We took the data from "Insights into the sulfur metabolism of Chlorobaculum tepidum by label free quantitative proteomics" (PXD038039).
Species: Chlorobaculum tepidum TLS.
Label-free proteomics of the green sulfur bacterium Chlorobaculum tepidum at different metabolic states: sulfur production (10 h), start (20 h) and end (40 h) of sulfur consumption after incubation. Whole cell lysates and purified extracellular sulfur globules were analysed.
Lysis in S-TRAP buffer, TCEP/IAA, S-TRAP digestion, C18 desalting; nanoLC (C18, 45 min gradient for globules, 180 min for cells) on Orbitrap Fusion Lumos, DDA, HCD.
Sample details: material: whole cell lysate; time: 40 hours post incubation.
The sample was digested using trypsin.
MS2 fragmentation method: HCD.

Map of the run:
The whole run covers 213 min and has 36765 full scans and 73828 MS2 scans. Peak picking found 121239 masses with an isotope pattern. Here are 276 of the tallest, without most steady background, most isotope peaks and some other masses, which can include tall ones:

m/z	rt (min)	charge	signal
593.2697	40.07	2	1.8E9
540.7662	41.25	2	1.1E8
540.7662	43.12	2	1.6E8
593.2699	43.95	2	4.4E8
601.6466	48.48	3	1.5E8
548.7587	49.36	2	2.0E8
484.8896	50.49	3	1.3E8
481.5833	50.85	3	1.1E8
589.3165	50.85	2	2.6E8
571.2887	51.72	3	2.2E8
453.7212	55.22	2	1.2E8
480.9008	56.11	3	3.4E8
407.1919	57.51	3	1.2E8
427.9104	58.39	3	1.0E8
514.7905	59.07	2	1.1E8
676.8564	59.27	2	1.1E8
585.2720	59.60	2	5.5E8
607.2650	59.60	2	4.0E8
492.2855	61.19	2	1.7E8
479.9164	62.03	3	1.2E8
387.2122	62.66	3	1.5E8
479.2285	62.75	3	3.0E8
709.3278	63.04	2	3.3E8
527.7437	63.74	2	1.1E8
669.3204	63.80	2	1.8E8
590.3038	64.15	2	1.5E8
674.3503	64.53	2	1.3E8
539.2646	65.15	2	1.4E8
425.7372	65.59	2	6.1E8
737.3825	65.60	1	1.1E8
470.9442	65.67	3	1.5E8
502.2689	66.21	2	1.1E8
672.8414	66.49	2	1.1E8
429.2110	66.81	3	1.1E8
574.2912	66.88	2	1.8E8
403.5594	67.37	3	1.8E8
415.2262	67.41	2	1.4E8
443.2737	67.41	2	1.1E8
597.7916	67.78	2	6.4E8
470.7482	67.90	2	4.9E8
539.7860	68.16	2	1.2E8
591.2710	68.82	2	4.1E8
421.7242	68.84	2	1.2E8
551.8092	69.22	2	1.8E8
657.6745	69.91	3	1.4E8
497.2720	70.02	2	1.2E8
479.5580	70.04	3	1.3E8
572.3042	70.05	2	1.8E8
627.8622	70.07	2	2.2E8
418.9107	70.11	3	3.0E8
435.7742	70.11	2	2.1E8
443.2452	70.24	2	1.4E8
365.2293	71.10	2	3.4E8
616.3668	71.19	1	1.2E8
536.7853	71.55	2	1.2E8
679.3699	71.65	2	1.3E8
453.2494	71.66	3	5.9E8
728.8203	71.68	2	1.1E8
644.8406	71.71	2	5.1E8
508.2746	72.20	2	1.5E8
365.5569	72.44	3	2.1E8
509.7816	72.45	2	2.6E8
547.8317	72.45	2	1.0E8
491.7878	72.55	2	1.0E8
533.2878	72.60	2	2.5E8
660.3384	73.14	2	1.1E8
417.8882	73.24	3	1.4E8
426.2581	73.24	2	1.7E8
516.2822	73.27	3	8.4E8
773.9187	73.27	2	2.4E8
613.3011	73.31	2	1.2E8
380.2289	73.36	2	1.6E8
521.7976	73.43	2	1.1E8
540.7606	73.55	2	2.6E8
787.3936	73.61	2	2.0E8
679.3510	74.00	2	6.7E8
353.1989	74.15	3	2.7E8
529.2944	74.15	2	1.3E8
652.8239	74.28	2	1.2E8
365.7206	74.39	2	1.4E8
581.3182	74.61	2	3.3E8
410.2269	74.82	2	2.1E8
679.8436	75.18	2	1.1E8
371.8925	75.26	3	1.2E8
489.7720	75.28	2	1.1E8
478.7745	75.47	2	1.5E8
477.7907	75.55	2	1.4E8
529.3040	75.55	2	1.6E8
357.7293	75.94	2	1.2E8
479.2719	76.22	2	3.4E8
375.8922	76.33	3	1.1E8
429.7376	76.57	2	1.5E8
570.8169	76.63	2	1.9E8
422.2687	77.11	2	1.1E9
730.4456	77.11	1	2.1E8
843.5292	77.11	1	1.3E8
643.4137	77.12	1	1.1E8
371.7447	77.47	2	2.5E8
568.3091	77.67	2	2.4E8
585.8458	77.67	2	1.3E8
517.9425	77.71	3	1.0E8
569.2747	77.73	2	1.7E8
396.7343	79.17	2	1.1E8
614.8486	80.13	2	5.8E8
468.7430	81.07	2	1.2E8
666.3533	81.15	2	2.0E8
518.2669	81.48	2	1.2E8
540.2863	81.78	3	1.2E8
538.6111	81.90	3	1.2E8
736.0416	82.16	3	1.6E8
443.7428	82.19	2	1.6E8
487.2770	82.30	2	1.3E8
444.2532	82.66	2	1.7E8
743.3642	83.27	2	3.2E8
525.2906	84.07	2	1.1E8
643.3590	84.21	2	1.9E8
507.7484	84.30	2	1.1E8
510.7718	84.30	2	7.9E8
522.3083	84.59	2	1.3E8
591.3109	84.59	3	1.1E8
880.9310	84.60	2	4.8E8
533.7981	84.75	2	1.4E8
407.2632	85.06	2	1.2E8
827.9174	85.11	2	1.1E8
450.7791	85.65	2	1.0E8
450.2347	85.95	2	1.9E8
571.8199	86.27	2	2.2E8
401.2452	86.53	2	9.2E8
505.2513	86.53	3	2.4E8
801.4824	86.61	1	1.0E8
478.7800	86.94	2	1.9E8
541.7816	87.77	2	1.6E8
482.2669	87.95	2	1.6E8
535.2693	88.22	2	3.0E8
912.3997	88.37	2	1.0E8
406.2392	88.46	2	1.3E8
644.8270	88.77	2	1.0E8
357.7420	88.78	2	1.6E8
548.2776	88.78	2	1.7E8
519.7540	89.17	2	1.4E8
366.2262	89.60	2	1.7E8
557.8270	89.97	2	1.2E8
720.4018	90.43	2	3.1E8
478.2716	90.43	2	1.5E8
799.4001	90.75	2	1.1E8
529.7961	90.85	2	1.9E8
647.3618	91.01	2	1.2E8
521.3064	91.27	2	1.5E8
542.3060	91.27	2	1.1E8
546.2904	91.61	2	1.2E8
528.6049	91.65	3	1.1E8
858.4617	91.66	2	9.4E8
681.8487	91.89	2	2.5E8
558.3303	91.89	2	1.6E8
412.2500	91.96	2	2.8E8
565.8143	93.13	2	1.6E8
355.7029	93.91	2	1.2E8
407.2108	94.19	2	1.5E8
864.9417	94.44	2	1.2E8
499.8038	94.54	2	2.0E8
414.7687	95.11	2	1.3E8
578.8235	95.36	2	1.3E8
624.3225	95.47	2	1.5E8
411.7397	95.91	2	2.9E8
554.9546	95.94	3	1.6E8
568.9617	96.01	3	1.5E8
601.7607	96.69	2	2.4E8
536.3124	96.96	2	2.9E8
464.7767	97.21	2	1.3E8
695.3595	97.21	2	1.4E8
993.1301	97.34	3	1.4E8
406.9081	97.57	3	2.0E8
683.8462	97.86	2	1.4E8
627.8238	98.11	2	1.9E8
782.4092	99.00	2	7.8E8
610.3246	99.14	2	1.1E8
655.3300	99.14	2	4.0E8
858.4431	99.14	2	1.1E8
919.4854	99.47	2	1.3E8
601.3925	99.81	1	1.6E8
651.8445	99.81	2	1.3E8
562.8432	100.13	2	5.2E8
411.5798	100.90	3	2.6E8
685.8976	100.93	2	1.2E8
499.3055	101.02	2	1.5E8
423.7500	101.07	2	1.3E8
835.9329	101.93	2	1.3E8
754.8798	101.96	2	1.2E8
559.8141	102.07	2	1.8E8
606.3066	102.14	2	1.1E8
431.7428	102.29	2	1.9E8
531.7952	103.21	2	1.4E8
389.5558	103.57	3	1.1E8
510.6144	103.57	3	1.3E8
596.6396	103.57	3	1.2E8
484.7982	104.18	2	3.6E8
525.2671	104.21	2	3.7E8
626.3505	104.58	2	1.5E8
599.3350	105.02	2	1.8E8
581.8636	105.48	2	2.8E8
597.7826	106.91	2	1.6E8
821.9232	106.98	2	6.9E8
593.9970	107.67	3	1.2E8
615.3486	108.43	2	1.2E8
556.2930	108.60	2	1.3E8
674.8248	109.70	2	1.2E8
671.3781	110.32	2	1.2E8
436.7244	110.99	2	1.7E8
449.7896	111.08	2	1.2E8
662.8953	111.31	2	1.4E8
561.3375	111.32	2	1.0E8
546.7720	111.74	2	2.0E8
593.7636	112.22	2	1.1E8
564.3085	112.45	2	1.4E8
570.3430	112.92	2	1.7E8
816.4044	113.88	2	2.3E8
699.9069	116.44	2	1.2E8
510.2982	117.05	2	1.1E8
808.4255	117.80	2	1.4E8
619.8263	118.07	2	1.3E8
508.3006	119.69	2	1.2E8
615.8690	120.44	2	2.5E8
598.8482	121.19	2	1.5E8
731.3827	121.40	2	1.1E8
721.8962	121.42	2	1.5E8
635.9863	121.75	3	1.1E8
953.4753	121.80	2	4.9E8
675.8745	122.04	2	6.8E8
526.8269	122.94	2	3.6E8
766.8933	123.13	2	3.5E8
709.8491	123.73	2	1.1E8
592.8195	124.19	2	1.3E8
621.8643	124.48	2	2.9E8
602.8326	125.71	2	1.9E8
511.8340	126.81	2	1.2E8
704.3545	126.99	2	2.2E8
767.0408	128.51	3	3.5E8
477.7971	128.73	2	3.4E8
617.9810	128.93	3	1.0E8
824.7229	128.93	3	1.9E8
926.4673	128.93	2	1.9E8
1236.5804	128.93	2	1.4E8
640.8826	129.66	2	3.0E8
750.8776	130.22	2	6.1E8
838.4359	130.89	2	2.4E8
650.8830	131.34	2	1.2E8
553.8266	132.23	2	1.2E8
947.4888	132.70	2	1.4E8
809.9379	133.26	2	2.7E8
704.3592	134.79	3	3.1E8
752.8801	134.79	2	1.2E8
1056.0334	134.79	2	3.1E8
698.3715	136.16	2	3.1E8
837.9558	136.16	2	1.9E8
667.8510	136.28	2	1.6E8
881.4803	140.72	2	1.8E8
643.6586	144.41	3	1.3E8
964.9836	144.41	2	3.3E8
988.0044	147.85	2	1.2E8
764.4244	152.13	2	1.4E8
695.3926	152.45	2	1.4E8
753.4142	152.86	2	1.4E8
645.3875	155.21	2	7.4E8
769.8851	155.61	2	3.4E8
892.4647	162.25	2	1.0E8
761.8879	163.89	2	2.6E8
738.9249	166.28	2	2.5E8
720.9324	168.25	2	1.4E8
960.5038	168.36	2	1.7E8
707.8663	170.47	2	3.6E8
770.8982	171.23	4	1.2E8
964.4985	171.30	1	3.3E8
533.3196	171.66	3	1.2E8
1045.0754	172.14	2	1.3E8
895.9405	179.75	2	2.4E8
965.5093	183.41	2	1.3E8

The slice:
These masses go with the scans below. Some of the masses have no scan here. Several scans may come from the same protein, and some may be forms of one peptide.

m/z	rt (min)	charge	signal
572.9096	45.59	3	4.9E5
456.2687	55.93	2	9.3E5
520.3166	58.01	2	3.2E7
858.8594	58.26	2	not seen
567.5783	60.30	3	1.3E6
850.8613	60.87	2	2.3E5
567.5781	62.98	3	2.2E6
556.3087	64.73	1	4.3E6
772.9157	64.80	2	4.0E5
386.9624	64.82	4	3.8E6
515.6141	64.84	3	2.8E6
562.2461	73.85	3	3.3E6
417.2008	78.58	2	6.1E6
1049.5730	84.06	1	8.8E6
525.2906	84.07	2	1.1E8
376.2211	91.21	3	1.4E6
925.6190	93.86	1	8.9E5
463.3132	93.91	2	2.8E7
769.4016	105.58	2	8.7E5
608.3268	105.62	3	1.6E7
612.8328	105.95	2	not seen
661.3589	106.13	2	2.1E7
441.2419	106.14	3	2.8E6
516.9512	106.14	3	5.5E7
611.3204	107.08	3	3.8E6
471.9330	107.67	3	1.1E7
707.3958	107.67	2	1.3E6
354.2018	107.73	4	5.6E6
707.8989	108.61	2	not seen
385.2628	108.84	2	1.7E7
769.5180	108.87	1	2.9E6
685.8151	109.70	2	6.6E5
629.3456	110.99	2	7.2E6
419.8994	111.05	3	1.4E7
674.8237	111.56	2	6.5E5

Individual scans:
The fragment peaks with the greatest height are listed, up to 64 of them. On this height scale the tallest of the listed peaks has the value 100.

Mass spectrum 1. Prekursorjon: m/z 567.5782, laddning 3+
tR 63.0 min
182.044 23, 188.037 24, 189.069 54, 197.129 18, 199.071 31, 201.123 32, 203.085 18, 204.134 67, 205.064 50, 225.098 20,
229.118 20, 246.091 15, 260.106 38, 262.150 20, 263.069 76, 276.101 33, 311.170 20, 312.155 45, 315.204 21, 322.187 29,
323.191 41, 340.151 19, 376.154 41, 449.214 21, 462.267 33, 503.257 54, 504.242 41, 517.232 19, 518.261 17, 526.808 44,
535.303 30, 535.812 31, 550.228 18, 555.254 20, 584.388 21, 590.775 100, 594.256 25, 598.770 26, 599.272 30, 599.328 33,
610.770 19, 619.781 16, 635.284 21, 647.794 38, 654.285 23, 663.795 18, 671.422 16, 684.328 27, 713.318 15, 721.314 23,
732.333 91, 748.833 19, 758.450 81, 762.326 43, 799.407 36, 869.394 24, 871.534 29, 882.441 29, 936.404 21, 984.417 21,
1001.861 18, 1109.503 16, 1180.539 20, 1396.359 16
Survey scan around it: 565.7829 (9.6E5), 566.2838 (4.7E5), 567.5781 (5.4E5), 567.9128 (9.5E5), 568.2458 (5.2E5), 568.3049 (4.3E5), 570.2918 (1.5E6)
Hits:
* GM[Oxidation]AMNPVDHPMGGGEGK (99%)
Peak annotations: [(204.134, "y2 +GK"), (504.242, "y6"), (635.284, "y7 +M"), (732.333, "y8 +P"), (869.394, "y9 +H"), (984.417, "y10 +D"), (1180.539, "y12 +PV"), (590.775, "y12++"), (647.794, "y13++ +N"), (713.318, "y14++ +M"), (748.833, "y15++ +A"), (205.064, "b2 +GM[Oxidation]"), (276.101, "b3 +A"), (246.091, "MGG internal"), (311.170, "NPV internal"), (312.155, "PVD internal"), (449.214, "PVDH internal")]

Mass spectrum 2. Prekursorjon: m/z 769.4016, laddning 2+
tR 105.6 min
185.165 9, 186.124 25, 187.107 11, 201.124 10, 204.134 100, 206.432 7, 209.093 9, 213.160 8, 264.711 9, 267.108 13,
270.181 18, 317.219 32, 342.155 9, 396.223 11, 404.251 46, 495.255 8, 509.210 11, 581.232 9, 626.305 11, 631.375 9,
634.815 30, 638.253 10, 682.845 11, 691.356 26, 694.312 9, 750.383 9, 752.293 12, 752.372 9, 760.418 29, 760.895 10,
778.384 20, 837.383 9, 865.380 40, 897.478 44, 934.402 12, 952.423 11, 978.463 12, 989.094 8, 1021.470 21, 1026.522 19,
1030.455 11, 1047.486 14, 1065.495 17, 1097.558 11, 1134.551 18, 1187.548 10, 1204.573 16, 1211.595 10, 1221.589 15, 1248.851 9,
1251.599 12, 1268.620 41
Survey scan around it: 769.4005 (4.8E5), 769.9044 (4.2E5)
Hits:
* GVIGNAEHENISLGK (99%)
Peak annotations: [(204.134, "y2 +GK"), (317.219, "y3 +L"), (404.251, "y4 +S"), (631.375, "y6 +NI"), (760.418, "y7 +E"), (897.478, "y8 +H"), (1026.522, "y9 +E"), (1097.558, "y10 +A"), (1211.595, "y11 +N"), (1268.620, "y12 +G"), (634.815, "y12++"), (691.356, "y13++ +I"), (270.181, "b3 +GVI"), (778.384, "b8"), (1021.470, "b10 +EN"), (1134.551, "b11 +I"), (1221.589, "b12 +S"), (186.124, "y2-H2O"), (187.107, "y2-NH3"), (1251.599, "y12-NH3"), (626.305, "y12-NH3++"), (682.845, "y13-NH3++"), (495.255, "b6-NH3"), (760.895, "precursor-NH3++"), (185.165, "VI-CO internal"), (201.124, "IS internal"), (213.160, "VI internal"), (267.108, "EH internal")]

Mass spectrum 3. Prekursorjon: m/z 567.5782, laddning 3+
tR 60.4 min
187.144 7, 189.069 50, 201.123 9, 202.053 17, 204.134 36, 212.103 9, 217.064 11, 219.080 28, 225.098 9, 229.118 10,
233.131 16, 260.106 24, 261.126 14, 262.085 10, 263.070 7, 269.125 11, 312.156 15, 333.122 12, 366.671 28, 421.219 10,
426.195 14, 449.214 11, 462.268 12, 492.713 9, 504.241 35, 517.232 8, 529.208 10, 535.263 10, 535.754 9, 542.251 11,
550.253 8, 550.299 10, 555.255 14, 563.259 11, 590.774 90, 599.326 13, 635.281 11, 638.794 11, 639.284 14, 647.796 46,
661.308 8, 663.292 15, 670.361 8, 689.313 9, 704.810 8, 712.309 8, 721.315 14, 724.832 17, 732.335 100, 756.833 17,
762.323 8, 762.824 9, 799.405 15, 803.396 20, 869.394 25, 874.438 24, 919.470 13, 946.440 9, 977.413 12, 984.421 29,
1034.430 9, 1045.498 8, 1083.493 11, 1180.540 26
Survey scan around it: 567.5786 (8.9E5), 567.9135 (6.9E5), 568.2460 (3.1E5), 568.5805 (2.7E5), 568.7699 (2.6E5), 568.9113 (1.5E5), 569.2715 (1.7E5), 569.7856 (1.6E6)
The same precursor as scan 1, but 3 min earlier. A modification may sit on another residue here, which would move the fragments between the two sites. Shared peaks include scan 1's y6, y7, y8, y9, y10, y12, y12++ and y13++.
Hits:
* GMAM[Oxidation]NPVDHPMGGGEGK (99%)
Peak annotations: [(204.134, "y2 +GK"), (504.241, "y6"), (635.281, "y7 +M"), (732.335, "y8 +P"), (366.671, "y8++"), (869.394, "y9 +H"), (984.421, "y10 +D"), (492.713, "y10++"), (1083.493, "y11 +V"), (542.251, "y11++"), (1180.540, "y12 +P"), (590.774, "y12++"), (647.796, "y13++ +N"), (721.315, "y14++ +M[Oxidation]"), (756.833, "y15++ +A"), (189.069, "b2 +GM"), (260.106, "b3 +A"), (426.195, "y9-H2O++"), (638.794, "y13-H2O++"), (639.284, "y13-NH3++"), (689.313, "y14-CH4SO++"), (712.309, "y14-H2O++"), (724.832, "y15-CH4SO++"), (212.103, "NP internal"), (219.080, "AM[Oxidation] internal"), (262.085, "M[Oxidation]N internal"), (312.156, "PVD internal"), (333.122, "AM[Oxidation]N internal"), (449.214, "PVDH internal"), (529.208, "PMGGGE internal")]
Another precursor seems to contribute: IDM[Oxidation]SEYM[Oxidation]EAHTVSR (3+, m/z 567.58): b2 229.118, y4 462.268, y5 599.326, y6 670.361, y7 799.405, y8 946.440

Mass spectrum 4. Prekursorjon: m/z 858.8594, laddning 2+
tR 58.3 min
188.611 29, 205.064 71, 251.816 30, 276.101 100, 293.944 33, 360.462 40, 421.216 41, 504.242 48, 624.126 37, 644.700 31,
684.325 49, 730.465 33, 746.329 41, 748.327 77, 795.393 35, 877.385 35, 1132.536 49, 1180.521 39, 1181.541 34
Compared with scan 1, the neutral mass is about 15.99 Da heavier. Shared peaks include scan 1's b2, b3 and y6. Shifted by that mass: scan 1's y8 to 748.327.
Hits:
* GM[Oxidation]AMNPVDHPM[Oxidation]GGGEGK (90%)
Peak annotations: [(504.242, "y6"), (748.327, "y8 +PM[Oxidation]"), (205.064, "b2 +GM[Oxidation]"), (276.101, "b3 +A"), (1132.536, "y12-CH4SO")]

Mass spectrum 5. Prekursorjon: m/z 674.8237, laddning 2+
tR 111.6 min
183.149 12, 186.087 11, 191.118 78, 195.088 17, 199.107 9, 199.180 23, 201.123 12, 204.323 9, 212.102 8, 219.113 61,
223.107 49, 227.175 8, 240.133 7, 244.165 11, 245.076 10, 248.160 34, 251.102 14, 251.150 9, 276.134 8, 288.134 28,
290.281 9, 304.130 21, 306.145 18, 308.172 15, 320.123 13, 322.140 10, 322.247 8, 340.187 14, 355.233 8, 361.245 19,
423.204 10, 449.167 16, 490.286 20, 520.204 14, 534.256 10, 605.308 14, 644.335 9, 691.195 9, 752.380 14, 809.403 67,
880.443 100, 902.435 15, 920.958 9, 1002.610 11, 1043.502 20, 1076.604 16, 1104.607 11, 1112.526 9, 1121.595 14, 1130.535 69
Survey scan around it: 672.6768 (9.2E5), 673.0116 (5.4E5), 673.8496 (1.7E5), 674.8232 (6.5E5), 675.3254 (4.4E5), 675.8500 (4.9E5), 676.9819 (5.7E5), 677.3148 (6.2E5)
Hits:
* FASYAGFDEITK (99%)
Peak annotations: [(248.160, "y2 +TK"), (361.245, "y3 +I"), (490.286, "y4 +E"), (605.308, "y5 +D"), (752.380, "y6 +F"), (809.403, "y7 +G"), (880.443, "y8 +A"), (1043.502, "y9 +Y"), (1130.535, "y10 +S"), (219.113, "b2 +FA"), (306.145, "b3 +S"), (1112.526, "y10-H2O"), (288.134, "b3-H2O"), (191.118, "a2"), (223.107, "SY-CO internal"), (245.076, "DE internal"), (251.102, "SY internal"), (276.134, "AGF internal"), (304.130, "ASY-H2O internal"), (320.123, "GFD internal"), (322.140, "ASY internal"), (449.167, "GFDE internal")]

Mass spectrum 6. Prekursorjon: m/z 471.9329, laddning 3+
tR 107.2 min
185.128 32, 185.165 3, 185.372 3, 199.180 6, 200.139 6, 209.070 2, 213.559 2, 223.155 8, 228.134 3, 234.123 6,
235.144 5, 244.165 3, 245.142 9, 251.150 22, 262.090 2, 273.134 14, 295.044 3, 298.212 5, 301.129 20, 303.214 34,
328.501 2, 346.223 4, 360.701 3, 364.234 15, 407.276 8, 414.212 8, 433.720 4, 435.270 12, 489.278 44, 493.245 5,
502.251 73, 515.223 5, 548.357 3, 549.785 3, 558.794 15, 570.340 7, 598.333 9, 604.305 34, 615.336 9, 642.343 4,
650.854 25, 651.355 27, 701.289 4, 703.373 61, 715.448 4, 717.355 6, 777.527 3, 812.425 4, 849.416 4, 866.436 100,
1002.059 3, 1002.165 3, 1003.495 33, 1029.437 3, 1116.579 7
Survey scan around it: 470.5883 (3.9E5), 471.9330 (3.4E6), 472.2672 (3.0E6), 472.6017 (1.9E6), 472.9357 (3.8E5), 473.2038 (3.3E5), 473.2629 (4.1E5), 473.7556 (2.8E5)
Hits:
* IALLHYVDGEKR (99%)
Peak annotations: [(303.214, "y2 +KR"), (489.278, "y4 +GE"), (245.142, "y4++"), (604.305, "y5 +D"), (703.373, "y6 +V"), (866.436, "y7 +Y"), (433.720, "y7++"), (1003.495, "y8 +H"), (502.251, "y8++"), (1116.579, "y9 +L"), (558.794, "y9++"), (615.336, "y10++ +L"), (650.854, "y11++ +A"), (185.128, "b2 +IA"), (298.212, "b3 +L"), (548.357, "b5 +LH"), (849.416, "y7-NH3"), (493.245, "y8-H2O++"), (549.785, "y9-H2O++"), (642.343, "y11-NH3++"), (223.155, "LH-CO internal"), (251.150, "LH internal"), (273.134, "HY-CO internal"), (301.129, "HY internal"), (364.234, "LLH internal"), (414.212, "LHY internal"), (435.270, "ALLH internal"), (515.223, "HYVD internal"), (651.355, "y11++ iso1")]

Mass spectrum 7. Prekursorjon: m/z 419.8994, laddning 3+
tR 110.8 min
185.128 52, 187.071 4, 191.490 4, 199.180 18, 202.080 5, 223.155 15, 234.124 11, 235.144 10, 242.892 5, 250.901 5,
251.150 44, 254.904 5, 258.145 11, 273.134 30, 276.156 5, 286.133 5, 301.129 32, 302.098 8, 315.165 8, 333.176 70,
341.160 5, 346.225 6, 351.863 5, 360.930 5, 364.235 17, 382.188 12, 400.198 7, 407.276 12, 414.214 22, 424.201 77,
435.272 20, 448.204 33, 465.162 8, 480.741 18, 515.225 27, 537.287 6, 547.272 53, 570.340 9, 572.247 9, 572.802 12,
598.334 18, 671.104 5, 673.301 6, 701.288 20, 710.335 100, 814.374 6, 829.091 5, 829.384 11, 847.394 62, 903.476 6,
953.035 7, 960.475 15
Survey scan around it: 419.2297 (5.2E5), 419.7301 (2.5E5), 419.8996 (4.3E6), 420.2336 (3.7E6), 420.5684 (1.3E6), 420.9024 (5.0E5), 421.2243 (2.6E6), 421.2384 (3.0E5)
Relative to scan 6, this peptide measures about 156.10 Da lighter. The peaks in common include that scan's b2. Shifted by that mass: scan 6's y4 to 333.176 (y3 here), y5 to 448.204 (y4 here), y6 to 547.272 (y5 here), y7 to 710.335 (y6 here), y8 to 847.394 (y7 here).
Hits:
* IALLHYVDGEK (99%)
Peak annotations: [(276.156, "y2 +EK"), (333.176, "y3 +G"), (448.204, "y4 +D"), (547.272, "y5 +V"), (710.335, "y6 +Y"), (847.394, "y7 +H"), (424.201, "y7++"), (960.475, "y8 +L"), (480.741, "y8++"), (537.287, "y9++ +L"), (572.802, "y10++ +A"), (185.128, "b2 +IA"), (258.145, "y2-H2O"), (315.165, "y3-H2O"), (829.384, "y7-H2O"), (187.071, "GE internal"), (223.155, "LH-CO internal"), (251.150, "LH internal"), (273.134, "HY-CO internal"), (301.129, "HY internal"), (302.098, "DGE internal"), (364.235, "LLH internal"), (400.198, "HYV internal"), (414.214, "LHY internal"), (435.272, "ALLH internal"), (515.225, "HYVD internal")]

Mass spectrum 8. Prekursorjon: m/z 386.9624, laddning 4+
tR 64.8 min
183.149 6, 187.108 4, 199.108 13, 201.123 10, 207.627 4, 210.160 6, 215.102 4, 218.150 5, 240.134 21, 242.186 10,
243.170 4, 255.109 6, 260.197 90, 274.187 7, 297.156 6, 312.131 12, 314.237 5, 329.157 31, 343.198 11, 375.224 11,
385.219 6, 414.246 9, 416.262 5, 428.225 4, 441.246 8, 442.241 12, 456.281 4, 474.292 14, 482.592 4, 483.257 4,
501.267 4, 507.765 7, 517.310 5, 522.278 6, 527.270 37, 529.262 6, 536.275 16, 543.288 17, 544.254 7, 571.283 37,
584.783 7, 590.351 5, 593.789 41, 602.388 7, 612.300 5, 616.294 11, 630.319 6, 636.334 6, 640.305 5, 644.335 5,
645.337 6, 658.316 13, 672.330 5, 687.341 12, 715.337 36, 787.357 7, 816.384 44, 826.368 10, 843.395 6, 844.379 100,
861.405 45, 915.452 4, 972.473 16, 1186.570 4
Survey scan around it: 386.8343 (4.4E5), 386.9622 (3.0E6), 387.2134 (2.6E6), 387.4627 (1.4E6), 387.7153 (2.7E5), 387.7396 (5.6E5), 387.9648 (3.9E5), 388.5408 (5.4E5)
Hits:
* VGDRIESGEKVDIK (90%)
Peak annotations: [(260.197, "y2 +IK"), (375.224, "y3 +D"), (474.292, "y4 +V"), (602.388, "y5 +K"), (482.592, "y13+++"), (428.225, "b4"), (536.275, "b10++"), (242.186, "y2-H2O"), (243.170, "y2-NH3"), (456.281, "y4-H2O"), (527.270, "b10-H2O++"), (329.157, "GDR internal"), (343.198, "KVD internal"), (385.219, "DRI internal"), (442.241, "GDRI internal")]

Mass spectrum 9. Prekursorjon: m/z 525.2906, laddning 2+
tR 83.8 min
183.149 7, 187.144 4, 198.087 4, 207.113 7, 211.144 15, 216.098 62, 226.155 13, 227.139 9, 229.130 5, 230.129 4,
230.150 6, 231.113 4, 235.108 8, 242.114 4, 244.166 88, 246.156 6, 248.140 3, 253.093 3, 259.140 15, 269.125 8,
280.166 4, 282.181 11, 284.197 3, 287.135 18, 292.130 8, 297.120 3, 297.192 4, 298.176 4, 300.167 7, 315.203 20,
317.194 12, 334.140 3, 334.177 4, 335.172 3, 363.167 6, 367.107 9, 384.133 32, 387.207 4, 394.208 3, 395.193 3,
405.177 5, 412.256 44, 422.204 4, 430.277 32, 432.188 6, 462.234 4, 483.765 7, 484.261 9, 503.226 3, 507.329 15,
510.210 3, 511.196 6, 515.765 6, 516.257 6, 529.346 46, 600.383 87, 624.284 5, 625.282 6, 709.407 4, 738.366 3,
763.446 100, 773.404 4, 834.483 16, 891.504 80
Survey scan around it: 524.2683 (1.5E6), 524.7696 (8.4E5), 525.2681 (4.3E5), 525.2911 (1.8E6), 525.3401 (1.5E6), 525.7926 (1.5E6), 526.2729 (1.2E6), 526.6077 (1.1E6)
Hits:
* SAGAYAVLAAR (99%)
Peak annotations: [(246.156, "y2 +AR"), (317.194, "y3 +A"), (430.277, "y4 +L"), (529.346, "y5 +V"), (600.383, "y6 +A"), (763.446, "y7 +Y"), (834.483, "y8 +A"), (891.504, "y9 +G"), (216.098, "b3 +SAG"), (287.135, "b4 +A"), (229.130, "y2-NH3"), (300.167, "y3-NH3"), (198.087, "b3-H2O"), (269.125, "b4-H2O"), (432.188, "b5-H2O"), (503.226, "b6-H2O"), (259.140, "a4"), (207.113, "AY-CO internal"), (235.108, "AY internal"), (284.197, "AVL internal"), (292.130, "GAY internal"), (334.177, "YAV internal"), (363.167, "AGAY internal")]

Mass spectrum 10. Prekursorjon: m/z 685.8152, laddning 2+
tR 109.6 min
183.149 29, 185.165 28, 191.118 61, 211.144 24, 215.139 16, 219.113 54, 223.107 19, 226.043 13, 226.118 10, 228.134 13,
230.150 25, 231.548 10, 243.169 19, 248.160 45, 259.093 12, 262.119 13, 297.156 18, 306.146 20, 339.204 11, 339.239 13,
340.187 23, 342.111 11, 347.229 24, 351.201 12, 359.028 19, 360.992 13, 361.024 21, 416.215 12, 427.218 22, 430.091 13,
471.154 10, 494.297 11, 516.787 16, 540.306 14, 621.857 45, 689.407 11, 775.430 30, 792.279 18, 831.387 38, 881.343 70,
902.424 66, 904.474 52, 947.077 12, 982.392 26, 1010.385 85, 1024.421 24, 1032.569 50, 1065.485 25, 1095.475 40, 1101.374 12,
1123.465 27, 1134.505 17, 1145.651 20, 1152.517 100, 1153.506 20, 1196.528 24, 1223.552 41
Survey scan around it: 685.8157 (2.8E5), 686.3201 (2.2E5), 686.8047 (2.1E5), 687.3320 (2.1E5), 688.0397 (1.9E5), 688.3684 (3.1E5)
Compared with scan 5, the neutral mass is about 21.98 Da heavier. Recurring here: that scan's b2, b3 and y2. Moved by the same mass: that scan's y7 to 831.387, y8 to 902.424, y9 to 1065.485, y10 to 1152.517.
Hits:
* FASYAGFDEITK + a sodium ion in place of a proton (+21.982 Da) (site open) (90%)
Peak annotations: [(248.160, "y2 +TK"), (831.387, "y7"), (902.424, "y8 +A"), (1065.485, "y9 +Y"), (1152.517, "y10 +S"), (1223.552, "y11 +A"), (219.113, "b2 +FA"), (306.146, "b3 +S"), (881.343, "b8"), (1010.385, "b9 +E"), (1123.465, "b10 +I"), (230.150, "y2-H2O"), (1134.505, "y10-H2O"), (191.118, "a2"), (982.392, "a9"), (1095.475, "a10"), (215.139, "IT internal")]

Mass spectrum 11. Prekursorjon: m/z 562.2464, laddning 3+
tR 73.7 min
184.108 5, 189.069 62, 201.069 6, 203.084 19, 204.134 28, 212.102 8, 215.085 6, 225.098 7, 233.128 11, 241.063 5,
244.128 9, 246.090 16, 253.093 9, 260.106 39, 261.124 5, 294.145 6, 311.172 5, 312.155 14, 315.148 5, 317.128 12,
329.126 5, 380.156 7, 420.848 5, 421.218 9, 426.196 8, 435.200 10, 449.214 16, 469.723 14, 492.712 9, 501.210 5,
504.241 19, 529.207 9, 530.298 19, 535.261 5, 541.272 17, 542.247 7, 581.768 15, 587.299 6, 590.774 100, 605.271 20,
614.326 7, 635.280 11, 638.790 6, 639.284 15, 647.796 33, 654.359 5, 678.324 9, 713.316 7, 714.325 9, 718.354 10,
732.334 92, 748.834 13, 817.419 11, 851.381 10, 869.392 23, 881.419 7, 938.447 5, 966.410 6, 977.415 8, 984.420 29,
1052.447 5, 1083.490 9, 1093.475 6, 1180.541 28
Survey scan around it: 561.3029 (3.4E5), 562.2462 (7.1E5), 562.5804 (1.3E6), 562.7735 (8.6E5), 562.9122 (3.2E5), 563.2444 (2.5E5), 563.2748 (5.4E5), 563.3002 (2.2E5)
Relative to scan 1, the neutral mass is about 16.00 Da lighter. Recurring here: scan 1's y8, y9, y10, y12, y12++, y13++, y14++ and y15++. Moved by the same mass: scan 1's b2 to 189.069, b3 to 260.106.
Hits:
* GMAMNPVDHPMGGGEGK (99%)
Peak annotations: [(204.134, "y2 +GK"), (504.241, "y6"), (635.280, "y7 +M"), (732.334, "y8 +P"), (869.392, "y9 +H"), (435.200, "y9++"), (984.420, "y10 +D"), (492.712, "y10++"), (1083.490, "y11 +V"), (542.247, "y11++"), (1180.541, "y12 +P"), (590.774, "y12++"), (647.796, "y13++ +N"), (713.316, "y14++ +M"), (748.834, "y15++ +A"), (189.069, "b2 +GM"), (260.106, "b3 +A"), (714.325, "y8-H2O"), (851.381, "y9-H2O"), (426.196, "y9-H2O++"), (966.410, "y10-H2O"), (581.768, "y12-H2O++"), (638.790, "y13-H2O++"), (639.284, "y13-NH3++"), (184.108, "NP-CO internal"), (203.084, "MA internal"), (212.102, "NP internal"), (225.098, "DH-CO internal"), (246.090, "MN internal"), (253.093, "DH internal"), (311.172, "NPV internal"), (312.155, "PVD internal"), (317.128, "AMN internal"), (449.214, "PVDH internal"), (529.207, "PMGGGE internal")]
Another precursor seems to contribute: SGVYLGPEM[Oxidation]R (2+, m/z 562.77): b3 244.128, y5 605.271, y6 718.354, y7 881.419

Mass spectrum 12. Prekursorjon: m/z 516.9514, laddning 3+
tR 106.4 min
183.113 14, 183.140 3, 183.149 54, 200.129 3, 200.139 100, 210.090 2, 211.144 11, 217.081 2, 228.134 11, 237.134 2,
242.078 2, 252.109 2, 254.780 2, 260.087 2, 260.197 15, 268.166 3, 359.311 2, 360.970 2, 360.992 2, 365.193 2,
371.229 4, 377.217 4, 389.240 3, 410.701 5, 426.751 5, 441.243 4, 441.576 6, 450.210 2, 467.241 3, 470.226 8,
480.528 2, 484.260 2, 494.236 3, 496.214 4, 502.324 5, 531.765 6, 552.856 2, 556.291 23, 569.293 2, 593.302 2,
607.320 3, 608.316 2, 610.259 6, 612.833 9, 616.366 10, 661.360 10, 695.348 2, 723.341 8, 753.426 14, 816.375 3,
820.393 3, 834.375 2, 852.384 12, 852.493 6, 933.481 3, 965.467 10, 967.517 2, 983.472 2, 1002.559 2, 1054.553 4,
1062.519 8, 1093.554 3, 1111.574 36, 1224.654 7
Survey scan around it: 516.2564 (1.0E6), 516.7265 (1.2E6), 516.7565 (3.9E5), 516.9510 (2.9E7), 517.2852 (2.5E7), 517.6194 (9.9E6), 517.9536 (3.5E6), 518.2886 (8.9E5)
Hits:
* NIPIGSDVHNIELK (99%)
Peak annotations: [(260.197, "y2 +LK"), (389.240, "y3 +E"), (502.324, "y4 +I"), (616.366, "y5 +N"), (753.426, "y6 +H"), (377.217, "y6++"), (852.493, "y7 +V"), (426.751, "y7++"), (967.517, "y8 +D"), (484.260, "y8++"), (1054.553, "y9 +S"), (1111.574, "y10 +G"), (556.291, "y10++"), (1224.654, "y11 +I"), (612.833, "y11++"), (661.360, "y12++ +P"), (441.243, "y12+++"), (228.134, "b2 +NI"), (933.481, "b9"), (467.241, "b9++"), (371.229, "y3-H2O"), (1093.554, "y10-H2O"), (200.139, "a2"), (183.149, "IP-CO internal"), (211.144, "IP internal"), (237.134, "VH internal"), (242.078, "GSD-H2O internal"), (252.109, "HN internal"), (260.087, "GSD internal"), (268.166, "PIG internal"), (365.193, "HNI internal"), (470.226, "PIGSD internal"), (494.236, "HNIE internal"), (569.293, "PIGSDV internal"), (441.576, "y12+++ iso1")]

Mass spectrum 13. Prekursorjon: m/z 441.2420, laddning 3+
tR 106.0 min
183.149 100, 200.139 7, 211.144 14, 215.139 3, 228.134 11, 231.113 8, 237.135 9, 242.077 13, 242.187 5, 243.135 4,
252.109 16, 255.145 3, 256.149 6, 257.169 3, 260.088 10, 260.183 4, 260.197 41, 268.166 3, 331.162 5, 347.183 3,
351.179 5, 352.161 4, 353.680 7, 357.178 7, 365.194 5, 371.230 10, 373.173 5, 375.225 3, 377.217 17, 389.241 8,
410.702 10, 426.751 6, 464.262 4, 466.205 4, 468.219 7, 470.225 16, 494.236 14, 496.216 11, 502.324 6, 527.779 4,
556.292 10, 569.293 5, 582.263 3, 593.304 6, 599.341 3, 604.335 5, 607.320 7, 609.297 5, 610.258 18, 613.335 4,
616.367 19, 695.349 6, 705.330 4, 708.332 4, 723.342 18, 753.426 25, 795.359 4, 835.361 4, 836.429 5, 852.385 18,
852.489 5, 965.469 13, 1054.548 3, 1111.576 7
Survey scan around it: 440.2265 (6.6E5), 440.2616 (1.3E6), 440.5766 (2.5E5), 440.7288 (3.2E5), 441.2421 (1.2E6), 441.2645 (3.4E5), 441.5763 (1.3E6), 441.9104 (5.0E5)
Relative to scan 12, this peptide measures about 227.13 Da lighter. The two peak together, so the shorter may have broken off the longer in the ion source. Shared peaks include that scan's y5, y6, y6++, y7, y7++, y9, y10 and y10++. Shifted by that mass, divided by the ion's charge: scan 12's b9++ to 353.680 (b7++ here).
Hits:
* PIGSDVHNIELK (99%)
Peak annotations: [(260.197, "y2 +LK"), (389.241, "y3 +E"), (502.324, "y4 +I"), (616.367, "y5 +N"), (753.426, "y6 +H"), (377.217, "y6++"), (852.489, "y7 +V"), (426.751, "y7++"), (1054.548, "y9 +SD"), (527.779, "y9++"), (1111.576, "y10 +G"), (556.292, "y10++"), (211.144, "b2 +PI"), (268.166, "b3 +G"), (470.225, "b5 +SD"), (569.293, "b6 +V"), (353.680, "b7++ +H"), (410.702, "b8++ +N"), (242.187, "y2-H2O"), (371.230, "y3-H2O"), (599.341, "y5-NH3"), (183.149, "a2"), (200.139, "NI-CO internal"), (215.139, "IE-CO internal"), (228.134, "NI internal"), (237.135, "VH internal"), (242.077, "GSD-H2O internal"), (243.135, "IE internal"), (252.109, "HN internal"), (260.088, "GSD internal"), (351.179, "VHN internal"), (352.161, "DVH internal"), (357.178, "NIE internal"), (365.194, "HNI internal"), (373.173, "IGSD internal"), (464.262, "VHNI internal"), (466.205, "DVHN internal"), (494.236, "HNIE internal")]

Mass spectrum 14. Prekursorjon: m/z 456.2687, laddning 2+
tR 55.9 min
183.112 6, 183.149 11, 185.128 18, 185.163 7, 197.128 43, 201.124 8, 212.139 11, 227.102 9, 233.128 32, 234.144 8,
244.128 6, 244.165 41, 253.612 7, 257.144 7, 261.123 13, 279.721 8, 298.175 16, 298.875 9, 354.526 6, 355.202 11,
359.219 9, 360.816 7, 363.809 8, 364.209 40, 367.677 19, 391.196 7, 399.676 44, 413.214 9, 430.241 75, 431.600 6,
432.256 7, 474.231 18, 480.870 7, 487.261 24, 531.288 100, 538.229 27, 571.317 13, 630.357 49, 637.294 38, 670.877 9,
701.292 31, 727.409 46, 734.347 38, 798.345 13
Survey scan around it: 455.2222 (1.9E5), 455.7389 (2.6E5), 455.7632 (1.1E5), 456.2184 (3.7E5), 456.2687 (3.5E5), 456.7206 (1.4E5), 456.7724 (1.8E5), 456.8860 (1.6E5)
Hits:
* LAPVTPGTR (99%)
Peak annotations: [(430.241, "y4"), (531.288, "y5 +T"), (630.357, "y6 +V"), (727.409, "y7 +P"), (364.209, "y7++"), (185.128, "b2 +LA"), (413.214, "y4-NH3"), (257.144, "y5-H2O++"), (355.202, "y7-H2O++"), (298.175, "PVT internal")]

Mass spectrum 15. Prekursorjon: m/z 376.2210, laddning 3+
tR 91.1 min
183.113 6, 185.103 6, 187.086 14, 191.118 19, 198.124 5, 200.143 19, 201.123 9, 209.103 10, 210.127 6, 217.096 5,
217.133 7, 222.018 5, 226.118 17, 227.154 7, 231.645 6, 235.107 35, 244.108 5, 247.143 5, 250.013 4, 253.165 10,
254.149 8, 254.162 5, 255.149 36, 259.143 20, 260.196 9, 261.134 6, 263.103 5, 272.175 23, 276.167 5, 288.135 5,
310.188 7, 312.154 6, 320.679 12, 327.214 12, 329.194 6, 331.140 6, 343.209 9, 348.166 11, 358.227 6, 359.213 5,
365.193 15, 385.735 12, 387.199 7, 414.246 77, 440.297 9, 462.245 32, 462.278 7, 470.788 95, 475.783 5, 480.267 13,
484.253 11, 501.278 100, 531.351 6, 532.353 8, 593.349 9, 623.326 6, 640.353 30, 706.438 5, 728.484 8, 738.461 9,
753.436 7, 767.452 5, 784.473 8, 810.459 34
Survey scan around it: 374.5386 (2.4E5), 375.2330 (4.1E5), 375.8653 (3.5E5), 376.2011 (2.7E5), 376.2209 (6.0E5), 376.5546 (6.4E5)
Hits:
* WLGIRPQTR (99%)
Peak annotations: [(276.167, "y2 +TR"), (501.278, "y4 +PQ"), (329.194, "y5++ +R"), (385.735, "y6++ +I"), (414.246, "y7++ +G"), (470.788, "y8++ +L"), (259.143, "y2-NH3"), (387.199, "y3-NH3"), (484.253, "y4-NH3"), (640.353, "y5-NH3"), (320.679, "y5-NH3++"), (753.436, "y6-NH3"), (810.459, "y7-NH3"), (462.278, "y8-NH3++"), (272.175, "a2"), (198.124, "PQ-CO internal"), (226.118, "PQ internal"), (254.162, "RP internal"), (327.214, "GIR internal"), (440.297, "LGIR internal")]

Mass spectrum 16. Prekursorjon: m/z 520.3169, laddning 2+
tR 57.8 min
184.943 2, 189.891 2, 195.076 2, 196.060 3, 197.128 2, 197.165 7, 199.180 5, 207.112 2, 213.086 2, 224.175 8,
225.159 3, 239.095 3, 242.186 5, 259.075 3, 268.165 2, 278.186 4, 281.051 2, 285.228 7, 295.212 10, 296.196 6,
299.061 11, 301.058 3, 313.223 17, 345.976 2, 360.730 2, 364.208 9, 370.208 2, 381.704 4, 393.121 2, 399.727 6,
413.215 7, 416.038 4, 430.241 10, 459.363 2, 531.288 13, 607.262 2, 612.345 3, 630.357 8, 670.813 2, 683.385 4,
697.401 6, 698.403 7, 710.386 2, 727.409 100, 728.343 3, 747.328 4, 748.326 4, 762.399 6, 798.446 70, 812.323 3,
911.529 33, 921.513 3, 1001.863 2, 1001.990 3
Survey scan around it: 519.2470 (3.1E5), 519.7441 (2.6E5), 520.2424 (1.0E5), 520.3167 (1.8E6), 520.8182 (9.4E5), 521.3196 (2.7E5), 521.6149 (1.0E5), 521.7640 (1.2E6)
Against scan 14, this peptide measures about 128.10 Da heavier. The peaks in common include that scan's y4, y5, y6, y7 and y7++. Moved by the same mass: scan 14's b2 to 313.223 (b3 here).
Hits:
* KLAPVTPGTR (99%)
Peak annotations: [(430.241, "y4"), (531.288, "y5 +T"), (630.357, "y6 +V"), (727.409, "y7 +P"), (364.208, "y7++"), (798.446, "y8 +A"), (399.727, "y8++"), (911.529, "y9 +L"), (242.186, "b2 +KL"), (313.223, "b3 +A"), (413.215, "y4-NH3"), (612.345, "y6-H2O"), (710.386, "y7-NH3"), (224.175, "b2-H2O"), (225.159, "b2-NH3"), (295.212, "b3-H2O"), (296.196, "b3-NH3"), (285.228, "a3"), (197.128, "PV internal"), (268.165, "APV internal")]

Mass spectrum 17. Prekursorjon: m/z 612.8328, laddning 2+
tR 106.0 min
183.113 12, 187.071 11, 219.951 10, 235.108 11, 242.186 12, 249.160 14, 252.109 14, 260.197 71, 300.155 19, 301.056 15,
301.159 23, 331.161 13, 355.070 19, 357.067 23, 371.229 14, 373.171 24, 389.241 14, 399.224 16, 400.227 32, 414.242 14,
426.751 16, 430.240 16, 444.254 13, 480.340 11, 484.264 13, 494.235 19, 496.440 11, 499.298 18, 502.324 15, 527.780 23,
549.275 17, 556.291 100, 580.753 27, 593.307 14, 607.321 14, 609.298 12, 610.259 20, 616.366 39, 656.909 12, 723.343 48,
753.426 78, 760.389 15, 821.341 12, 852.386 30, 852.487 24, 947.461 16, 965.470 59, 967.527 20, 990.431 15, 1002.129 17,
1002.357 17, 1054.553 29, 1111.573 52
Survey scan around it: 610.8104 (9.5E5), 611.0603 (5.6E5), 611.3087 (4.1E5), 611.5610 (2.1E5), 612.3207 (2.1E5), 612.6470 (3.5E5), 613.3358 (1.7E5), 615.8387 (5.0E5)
Against scan 13, this peptide measures about 97.05 Da lighter. The peaks in common include that scan's y5, y6, y7, y7++, y9, y9++, y10 and y10++. Moved by the same mass: scan 13's b5 to 373.171 (b4 here).
Hits:
* IGSDVHNIELK (99%)
Peak annotations: [(260.197, "y2 +LK"), (389.241, "y3 +E"), (502.324, "y4 +I"), (616.366, "y5 +N"), (753.426, "y6 +H"), (852.487, "y7 +V"), (426.751, "y7++"), (967.527, "y8 +D"), (484.264, "y8++"), (1054.553, "y9 +S"), (527.780, "y9++"), (1111.573, "y10 +G"), (556.291, "y10++"), (373.171, "b4"), (609.298, "b6 +VH"), (723.343, "b7 +N"), (965.470, "b9 +IE"), (242.186, "y2-H2O"), (371.229, "y3-H2O"), (947.461, "b9-H2O"), (252.109, "HN internal"), (494.235, "HNIE internal")]

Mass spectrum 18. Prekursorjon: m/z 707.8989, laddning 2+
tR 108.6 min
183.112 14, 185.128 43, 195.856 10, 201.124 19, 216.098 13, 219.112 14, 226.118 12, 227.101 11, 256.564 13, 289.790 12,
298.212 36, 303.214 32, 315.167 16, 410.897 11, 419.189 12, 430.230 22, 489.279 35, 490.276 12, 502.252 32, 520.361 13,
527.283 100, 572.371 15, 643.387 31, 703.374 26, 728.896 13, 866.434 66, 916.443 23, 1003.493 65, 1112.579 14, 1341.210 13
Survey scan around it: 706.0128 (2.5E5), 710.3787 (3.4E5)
Hits:
* IALLHYVDGEKR with an M+1 precursor (99%)
Peak annotations: [(303.214, "y2 +KR"), (489.279, "y4 +GE"), (703.374, "y6 +VD"), (866.434, "y7 +Y"), (1003.493, "y8 +H"), (502.252, "y8++"), (185.128, "b2 +IA"), (298.212, "b3 +L"), (315.167, "GEK internal")]

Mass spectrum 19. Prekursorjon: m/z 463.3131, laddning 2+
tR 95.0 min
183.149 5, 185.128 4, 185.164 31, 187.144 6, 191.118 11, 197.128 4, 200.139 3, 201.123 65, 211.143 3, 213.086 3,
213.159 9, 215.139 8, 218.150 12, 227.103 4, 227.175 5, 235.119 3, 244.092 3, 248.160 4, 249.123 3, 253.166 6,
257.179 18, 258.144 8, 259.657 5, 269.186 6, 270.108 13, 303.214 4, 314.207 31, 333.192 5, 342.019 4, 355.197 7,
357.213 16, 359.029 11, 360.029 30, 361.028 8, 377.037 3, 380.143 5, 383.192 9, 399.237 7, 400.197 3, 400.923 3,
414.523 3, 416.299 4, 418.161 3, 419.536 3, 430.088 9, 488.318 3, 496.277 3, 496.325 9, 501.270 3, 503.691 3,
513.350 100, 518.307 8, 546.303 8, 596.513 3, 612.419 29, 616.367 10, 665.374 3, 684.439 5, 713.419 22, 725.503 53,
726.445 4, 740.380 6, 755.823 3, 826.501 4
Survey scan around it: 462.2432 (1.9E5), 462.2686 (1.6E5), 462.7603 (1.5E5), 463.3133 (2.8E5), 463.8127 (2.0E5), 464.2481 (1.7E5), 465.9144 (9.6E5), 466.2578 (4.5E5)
Hits:
* SLLVPIKR (99%)
Peak annotations: [(303.214, "y2 +KR"), (416.299, "y3 +I"), (513.350, "y4 +P"), (257.179, "y4++"), (612.419, "y5 +V"), (725.503, "y6 +L"), (201.123, "b2 +SL"), (314.207, "b3 +L"), (496.325, "y4-NH3"), (183.149, "PI-CO internal"), (185.164, "LV-CO internal"), (197.128, "VP internal"), (211.143, "PI internal"), (213.159, "LV internal"), (227.175, "LL internal")]

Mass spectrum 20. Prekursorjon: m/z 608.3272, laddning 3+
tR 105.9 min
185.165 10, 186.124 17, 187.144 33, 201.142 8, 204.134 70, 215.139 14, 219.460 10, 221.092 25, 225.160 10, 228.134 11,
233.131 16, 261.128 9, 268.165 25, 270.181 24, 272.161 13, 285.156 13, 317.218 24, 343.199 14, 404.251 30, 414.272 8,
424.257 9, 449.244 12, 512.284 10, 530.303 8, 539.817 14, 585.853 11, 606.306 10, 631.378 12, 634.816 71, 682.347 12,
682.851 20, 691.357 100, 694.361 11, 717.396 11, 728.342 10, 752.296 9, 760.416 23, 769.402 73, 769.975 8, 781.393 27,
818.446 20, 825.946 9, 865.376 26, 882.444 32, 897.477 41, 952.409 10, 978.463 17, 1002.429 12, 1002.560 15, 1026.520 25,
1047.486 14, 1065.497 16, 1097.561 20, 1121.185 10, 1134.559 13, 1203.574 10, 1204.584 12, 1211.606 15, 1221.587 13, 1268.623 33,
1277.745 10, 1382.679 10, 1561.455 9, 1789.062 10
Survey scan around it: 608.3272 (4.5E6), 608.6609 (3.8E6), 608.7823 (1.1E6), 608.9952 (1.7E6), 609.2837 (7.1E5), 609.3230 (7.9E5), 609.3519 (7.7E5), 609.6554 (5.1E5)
Relative to scan 2, the neutral mass is about 285.17 Da heavier. The peaks in common include scan 2's y7, y8, y9, y10, y11, y12, y12++ and y13++.
Hits:
* ATIGVIGNAEHENISLGK (99%)
Peak annotations: [(204.134, "y2 +GK"), (317.218, "y3 +L"), (404.251, "y4 +S"), (631.378, "y6 +NI"), (760.416, "y7 +E"), (897.477, "y8 +H"), (449.244, "y8++"), (1026.520, "y9 +E"), (1097.561, "y10 +A"), (1211.606, "y11 +N"), (606.306, "y11++"), (1268.623, "y12 +G"), (634.816, "y12++"), (691.357, "y13++ +I"), (769.402, "y15++ +GV"), (825.946, "y16++ +I"), (343.199, "b4"), (186.124, "y2-H2O"), (682.347, "y13-H2O++"), (682.851, "y13-NH3++"), (268.165, "b3-H2O"), (424.257, "b5-H2O"), (187.144, "TI-CO internal"), (215.139, "TI internal"), (228.134, "NI internal"), (270.181, "IGV internal"), (272.161, "TIG internal"), (285.156, "IGN internal")]

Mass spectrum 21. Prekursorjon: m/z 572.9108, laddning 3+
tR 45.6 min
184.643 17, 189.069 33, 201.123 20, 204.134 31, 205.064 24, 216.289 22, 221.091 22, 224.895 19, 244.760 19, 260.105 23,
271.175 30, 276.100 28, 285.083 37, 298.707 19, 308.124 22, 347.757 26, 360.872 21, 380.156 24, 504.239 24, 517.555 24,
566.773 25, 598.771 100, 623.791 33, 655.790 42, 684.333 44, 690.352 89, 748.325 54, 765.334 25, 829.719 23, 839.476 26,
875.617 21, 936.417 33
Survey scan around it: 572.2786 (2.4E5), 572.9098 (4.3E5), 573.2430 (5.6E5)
The same neutral mass as scan 4, at another charge, but 13 min earlier. The peaks in common include that scan's b2, b3, y6 and y8.
Hits:
* GM[Oxidation]AMNPVDHPM[Oxidation]GGGEGK (70%)
* GMAM[Oxidation]NPVDHPM[Oxidation]GGGEGK (20%)
Peak annotations for the leading candidate: [(204.134, "y2 +GK"), (504.239, "y6"), (748.325, "y8 +PM[Oxidation]"), (598.771, "y12++"), (655.790, "y13++ +N"), (205.064, "b2 +GM[Oxidation]"), (276.100, "b3 +A"), (684.333, "y8-CH4SO"), (936.417, "y10-CH4SO"), (566.773, "y12-CH4SO++"), (623.791, "y13-CH4SO++")]

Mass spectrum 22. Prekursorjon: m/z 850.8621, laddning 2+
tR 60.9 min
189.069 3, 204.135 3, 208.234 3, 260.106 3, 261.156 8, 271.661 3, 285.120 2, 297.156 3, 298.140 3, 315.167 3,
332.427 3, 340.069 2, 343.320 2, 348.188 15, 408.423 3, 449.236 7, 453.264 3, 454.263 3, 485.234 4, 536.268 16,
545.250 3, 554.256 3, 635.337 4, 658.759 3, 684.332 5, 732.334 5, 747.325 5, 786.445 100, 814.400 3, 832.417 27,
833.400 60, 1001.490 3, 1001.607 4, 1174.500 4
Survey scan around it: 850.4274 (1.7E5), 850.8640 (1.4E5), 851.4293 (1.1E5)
The same neutral mass as scan 3, in a different charge state. Recurring here: that scan's b2, b3, y2 and y8.
Hits:
* GMAM[Oxidation]NPVDHPMGGGEGK (90%)
Peak annotations: [(204.135, "y2 +GK"), (732.334, "y8"), (189.069, "b2 +GM"), (260.106, "b3 +A"), (315.167, "y3-H2O")]

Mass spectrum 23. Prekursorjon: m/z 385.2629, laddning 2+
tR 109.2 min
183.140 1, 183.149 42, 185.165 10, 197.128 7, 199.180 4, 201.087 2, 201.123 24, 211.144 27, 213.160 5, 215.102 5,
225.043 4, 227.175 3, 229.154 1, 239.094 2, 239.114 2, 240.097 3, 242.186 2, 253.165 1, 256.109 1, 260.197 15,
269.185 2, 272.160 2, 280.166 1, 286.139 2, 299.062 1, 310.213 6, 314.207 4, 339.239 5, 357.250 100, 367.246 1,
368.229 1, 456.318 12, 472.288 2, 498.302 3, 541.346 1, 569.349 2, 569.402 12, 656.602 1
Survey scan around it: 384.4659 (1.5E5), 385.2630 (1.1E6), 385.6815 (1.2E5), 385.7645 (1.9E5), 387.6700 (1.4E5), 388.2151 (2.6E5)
Relative to scan 19, the neutral mass is about 156.10 Da lighter. Shared peaks include scan 19's b2 and b3. Moved by the same mass: that scan's y3 to 260.197 (y2 here), y4 to 357.250 (y3 here), y5 to 456.318 (y4 here), y6 to 569.402 (y5 here).
Hits:
* SLLVPIK (99%)
Peak annotations: [(260.197, "y2 +IK"), (357.250, "y3 +P"), (456.318, "y4 +V"), (569.402, "y5 +L"), (201.123, "b2 +SL"), (314.207, "b3 +L"), (242.186, "y2-H2O"), (339.239, "y3-H2O"), (183.149, "PI-CO internal"), (185.165, "LV-CO internal"), (197.128, "VP internal"), (199.180, "LL-CO internal"), (211.144, "PI internal"), (213.160, "LV internal"), (227.175, "LL internal"), (310.213, "LVP internal")]

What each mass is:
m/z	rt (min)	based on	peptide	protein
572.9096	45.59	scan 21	GM[Oxidation]AMNPVDHPM[Oxidation]GGGEGK (site uncertain)	rplB
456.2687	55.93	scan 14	LAPVTPGTR	rplB
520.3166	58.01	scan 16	KLAPVTPGTR	rplB
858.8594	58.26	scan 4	GM[Oxidation]AMNPVDHPM[Oxidation]GGGEGK	rplB
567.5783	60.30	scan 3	GMAM[Oxidation]NPVDHPMGGGEGK	rplB
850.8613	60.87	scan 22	GMAM[Oxidation]NPVDHPMGGGEGK	rplB
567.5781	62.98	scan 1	GM[Oxidation]AMNPVDHPMGGGEGK	rplB
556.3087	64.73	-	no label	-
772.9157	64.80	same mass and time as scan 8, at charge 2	VGDRIESGEKVDIK	rplB
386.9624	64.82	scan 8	VGDRIESGEKVDIK	rplB
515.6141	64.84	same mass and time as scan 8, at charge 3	VGDRIESGEKVDIK	rplB
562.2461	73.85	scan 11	GMAMNPVDHPMGGGEGK	rplB
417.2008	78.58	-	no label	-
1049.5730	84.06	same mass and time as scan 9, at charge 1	SAGAYAVLAAR	rplB
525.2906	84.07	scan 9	SAGAYAVLAAR	rplB
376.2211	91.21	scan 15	WLGIRPQTR	rplB
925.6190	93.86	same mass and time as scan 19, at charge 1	SLLVPIKR	rplB
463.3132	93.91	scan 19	SLLVPIKR	rplB
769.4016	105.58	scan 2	GVIGNAEHENISLGK	rplB
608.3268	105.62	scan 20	ATIGVIGNAEHENISLGK	rplB
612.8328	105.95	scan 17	IGSDVHNIELK	rplB
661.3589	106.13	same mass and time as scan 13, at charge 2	PIGSDVHNIELK	rplB
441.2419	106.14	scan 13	PIGSDVHNIELK	rplB
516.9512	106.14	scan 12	NIPIGSDVHNIELK	rplB
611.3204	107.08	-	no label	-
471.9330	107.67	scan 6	IALLHYVDGEKR	rplB
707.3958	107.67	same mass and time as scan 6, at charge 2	IALLHYVDGEKR	rplB
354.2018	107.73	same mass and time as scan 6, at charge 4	IALLHYVDGEKR	rplB
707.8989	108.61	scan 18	IALLHYVDGEKR with an M+1 precursor	rplB
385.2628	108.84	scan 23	SLLVPIK	rplB
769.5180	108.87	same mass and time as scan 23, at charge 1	SLLVPIK	rplB
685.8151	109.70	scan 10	FASYAGFDEITK + a sodium ion in place of a proton (+21.982 Da) (site open)	rplB
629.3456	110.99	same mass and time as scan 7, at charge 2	IALLHYVDGEK	rplB
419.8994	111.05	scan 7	IALLHYVDGEK	rplB
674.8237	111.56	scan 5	FASYAGFDEITK	rplB

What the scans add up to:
- Scans 1, 2, 3, 4, 5, 6, 7, 8, 9, 10, 11, 12, 13, 14, 15, 16, 17, 18, 19, 20, 21, 22 and 23: 16 peptides of Large ribosomal subunit protein uL2 (rplB, Q8KAH5). These scans cover residues 5-26, 32-39, 91-102, 112-125, 134-147, 157-167, 190-207 and 213-238 of its 279 residues.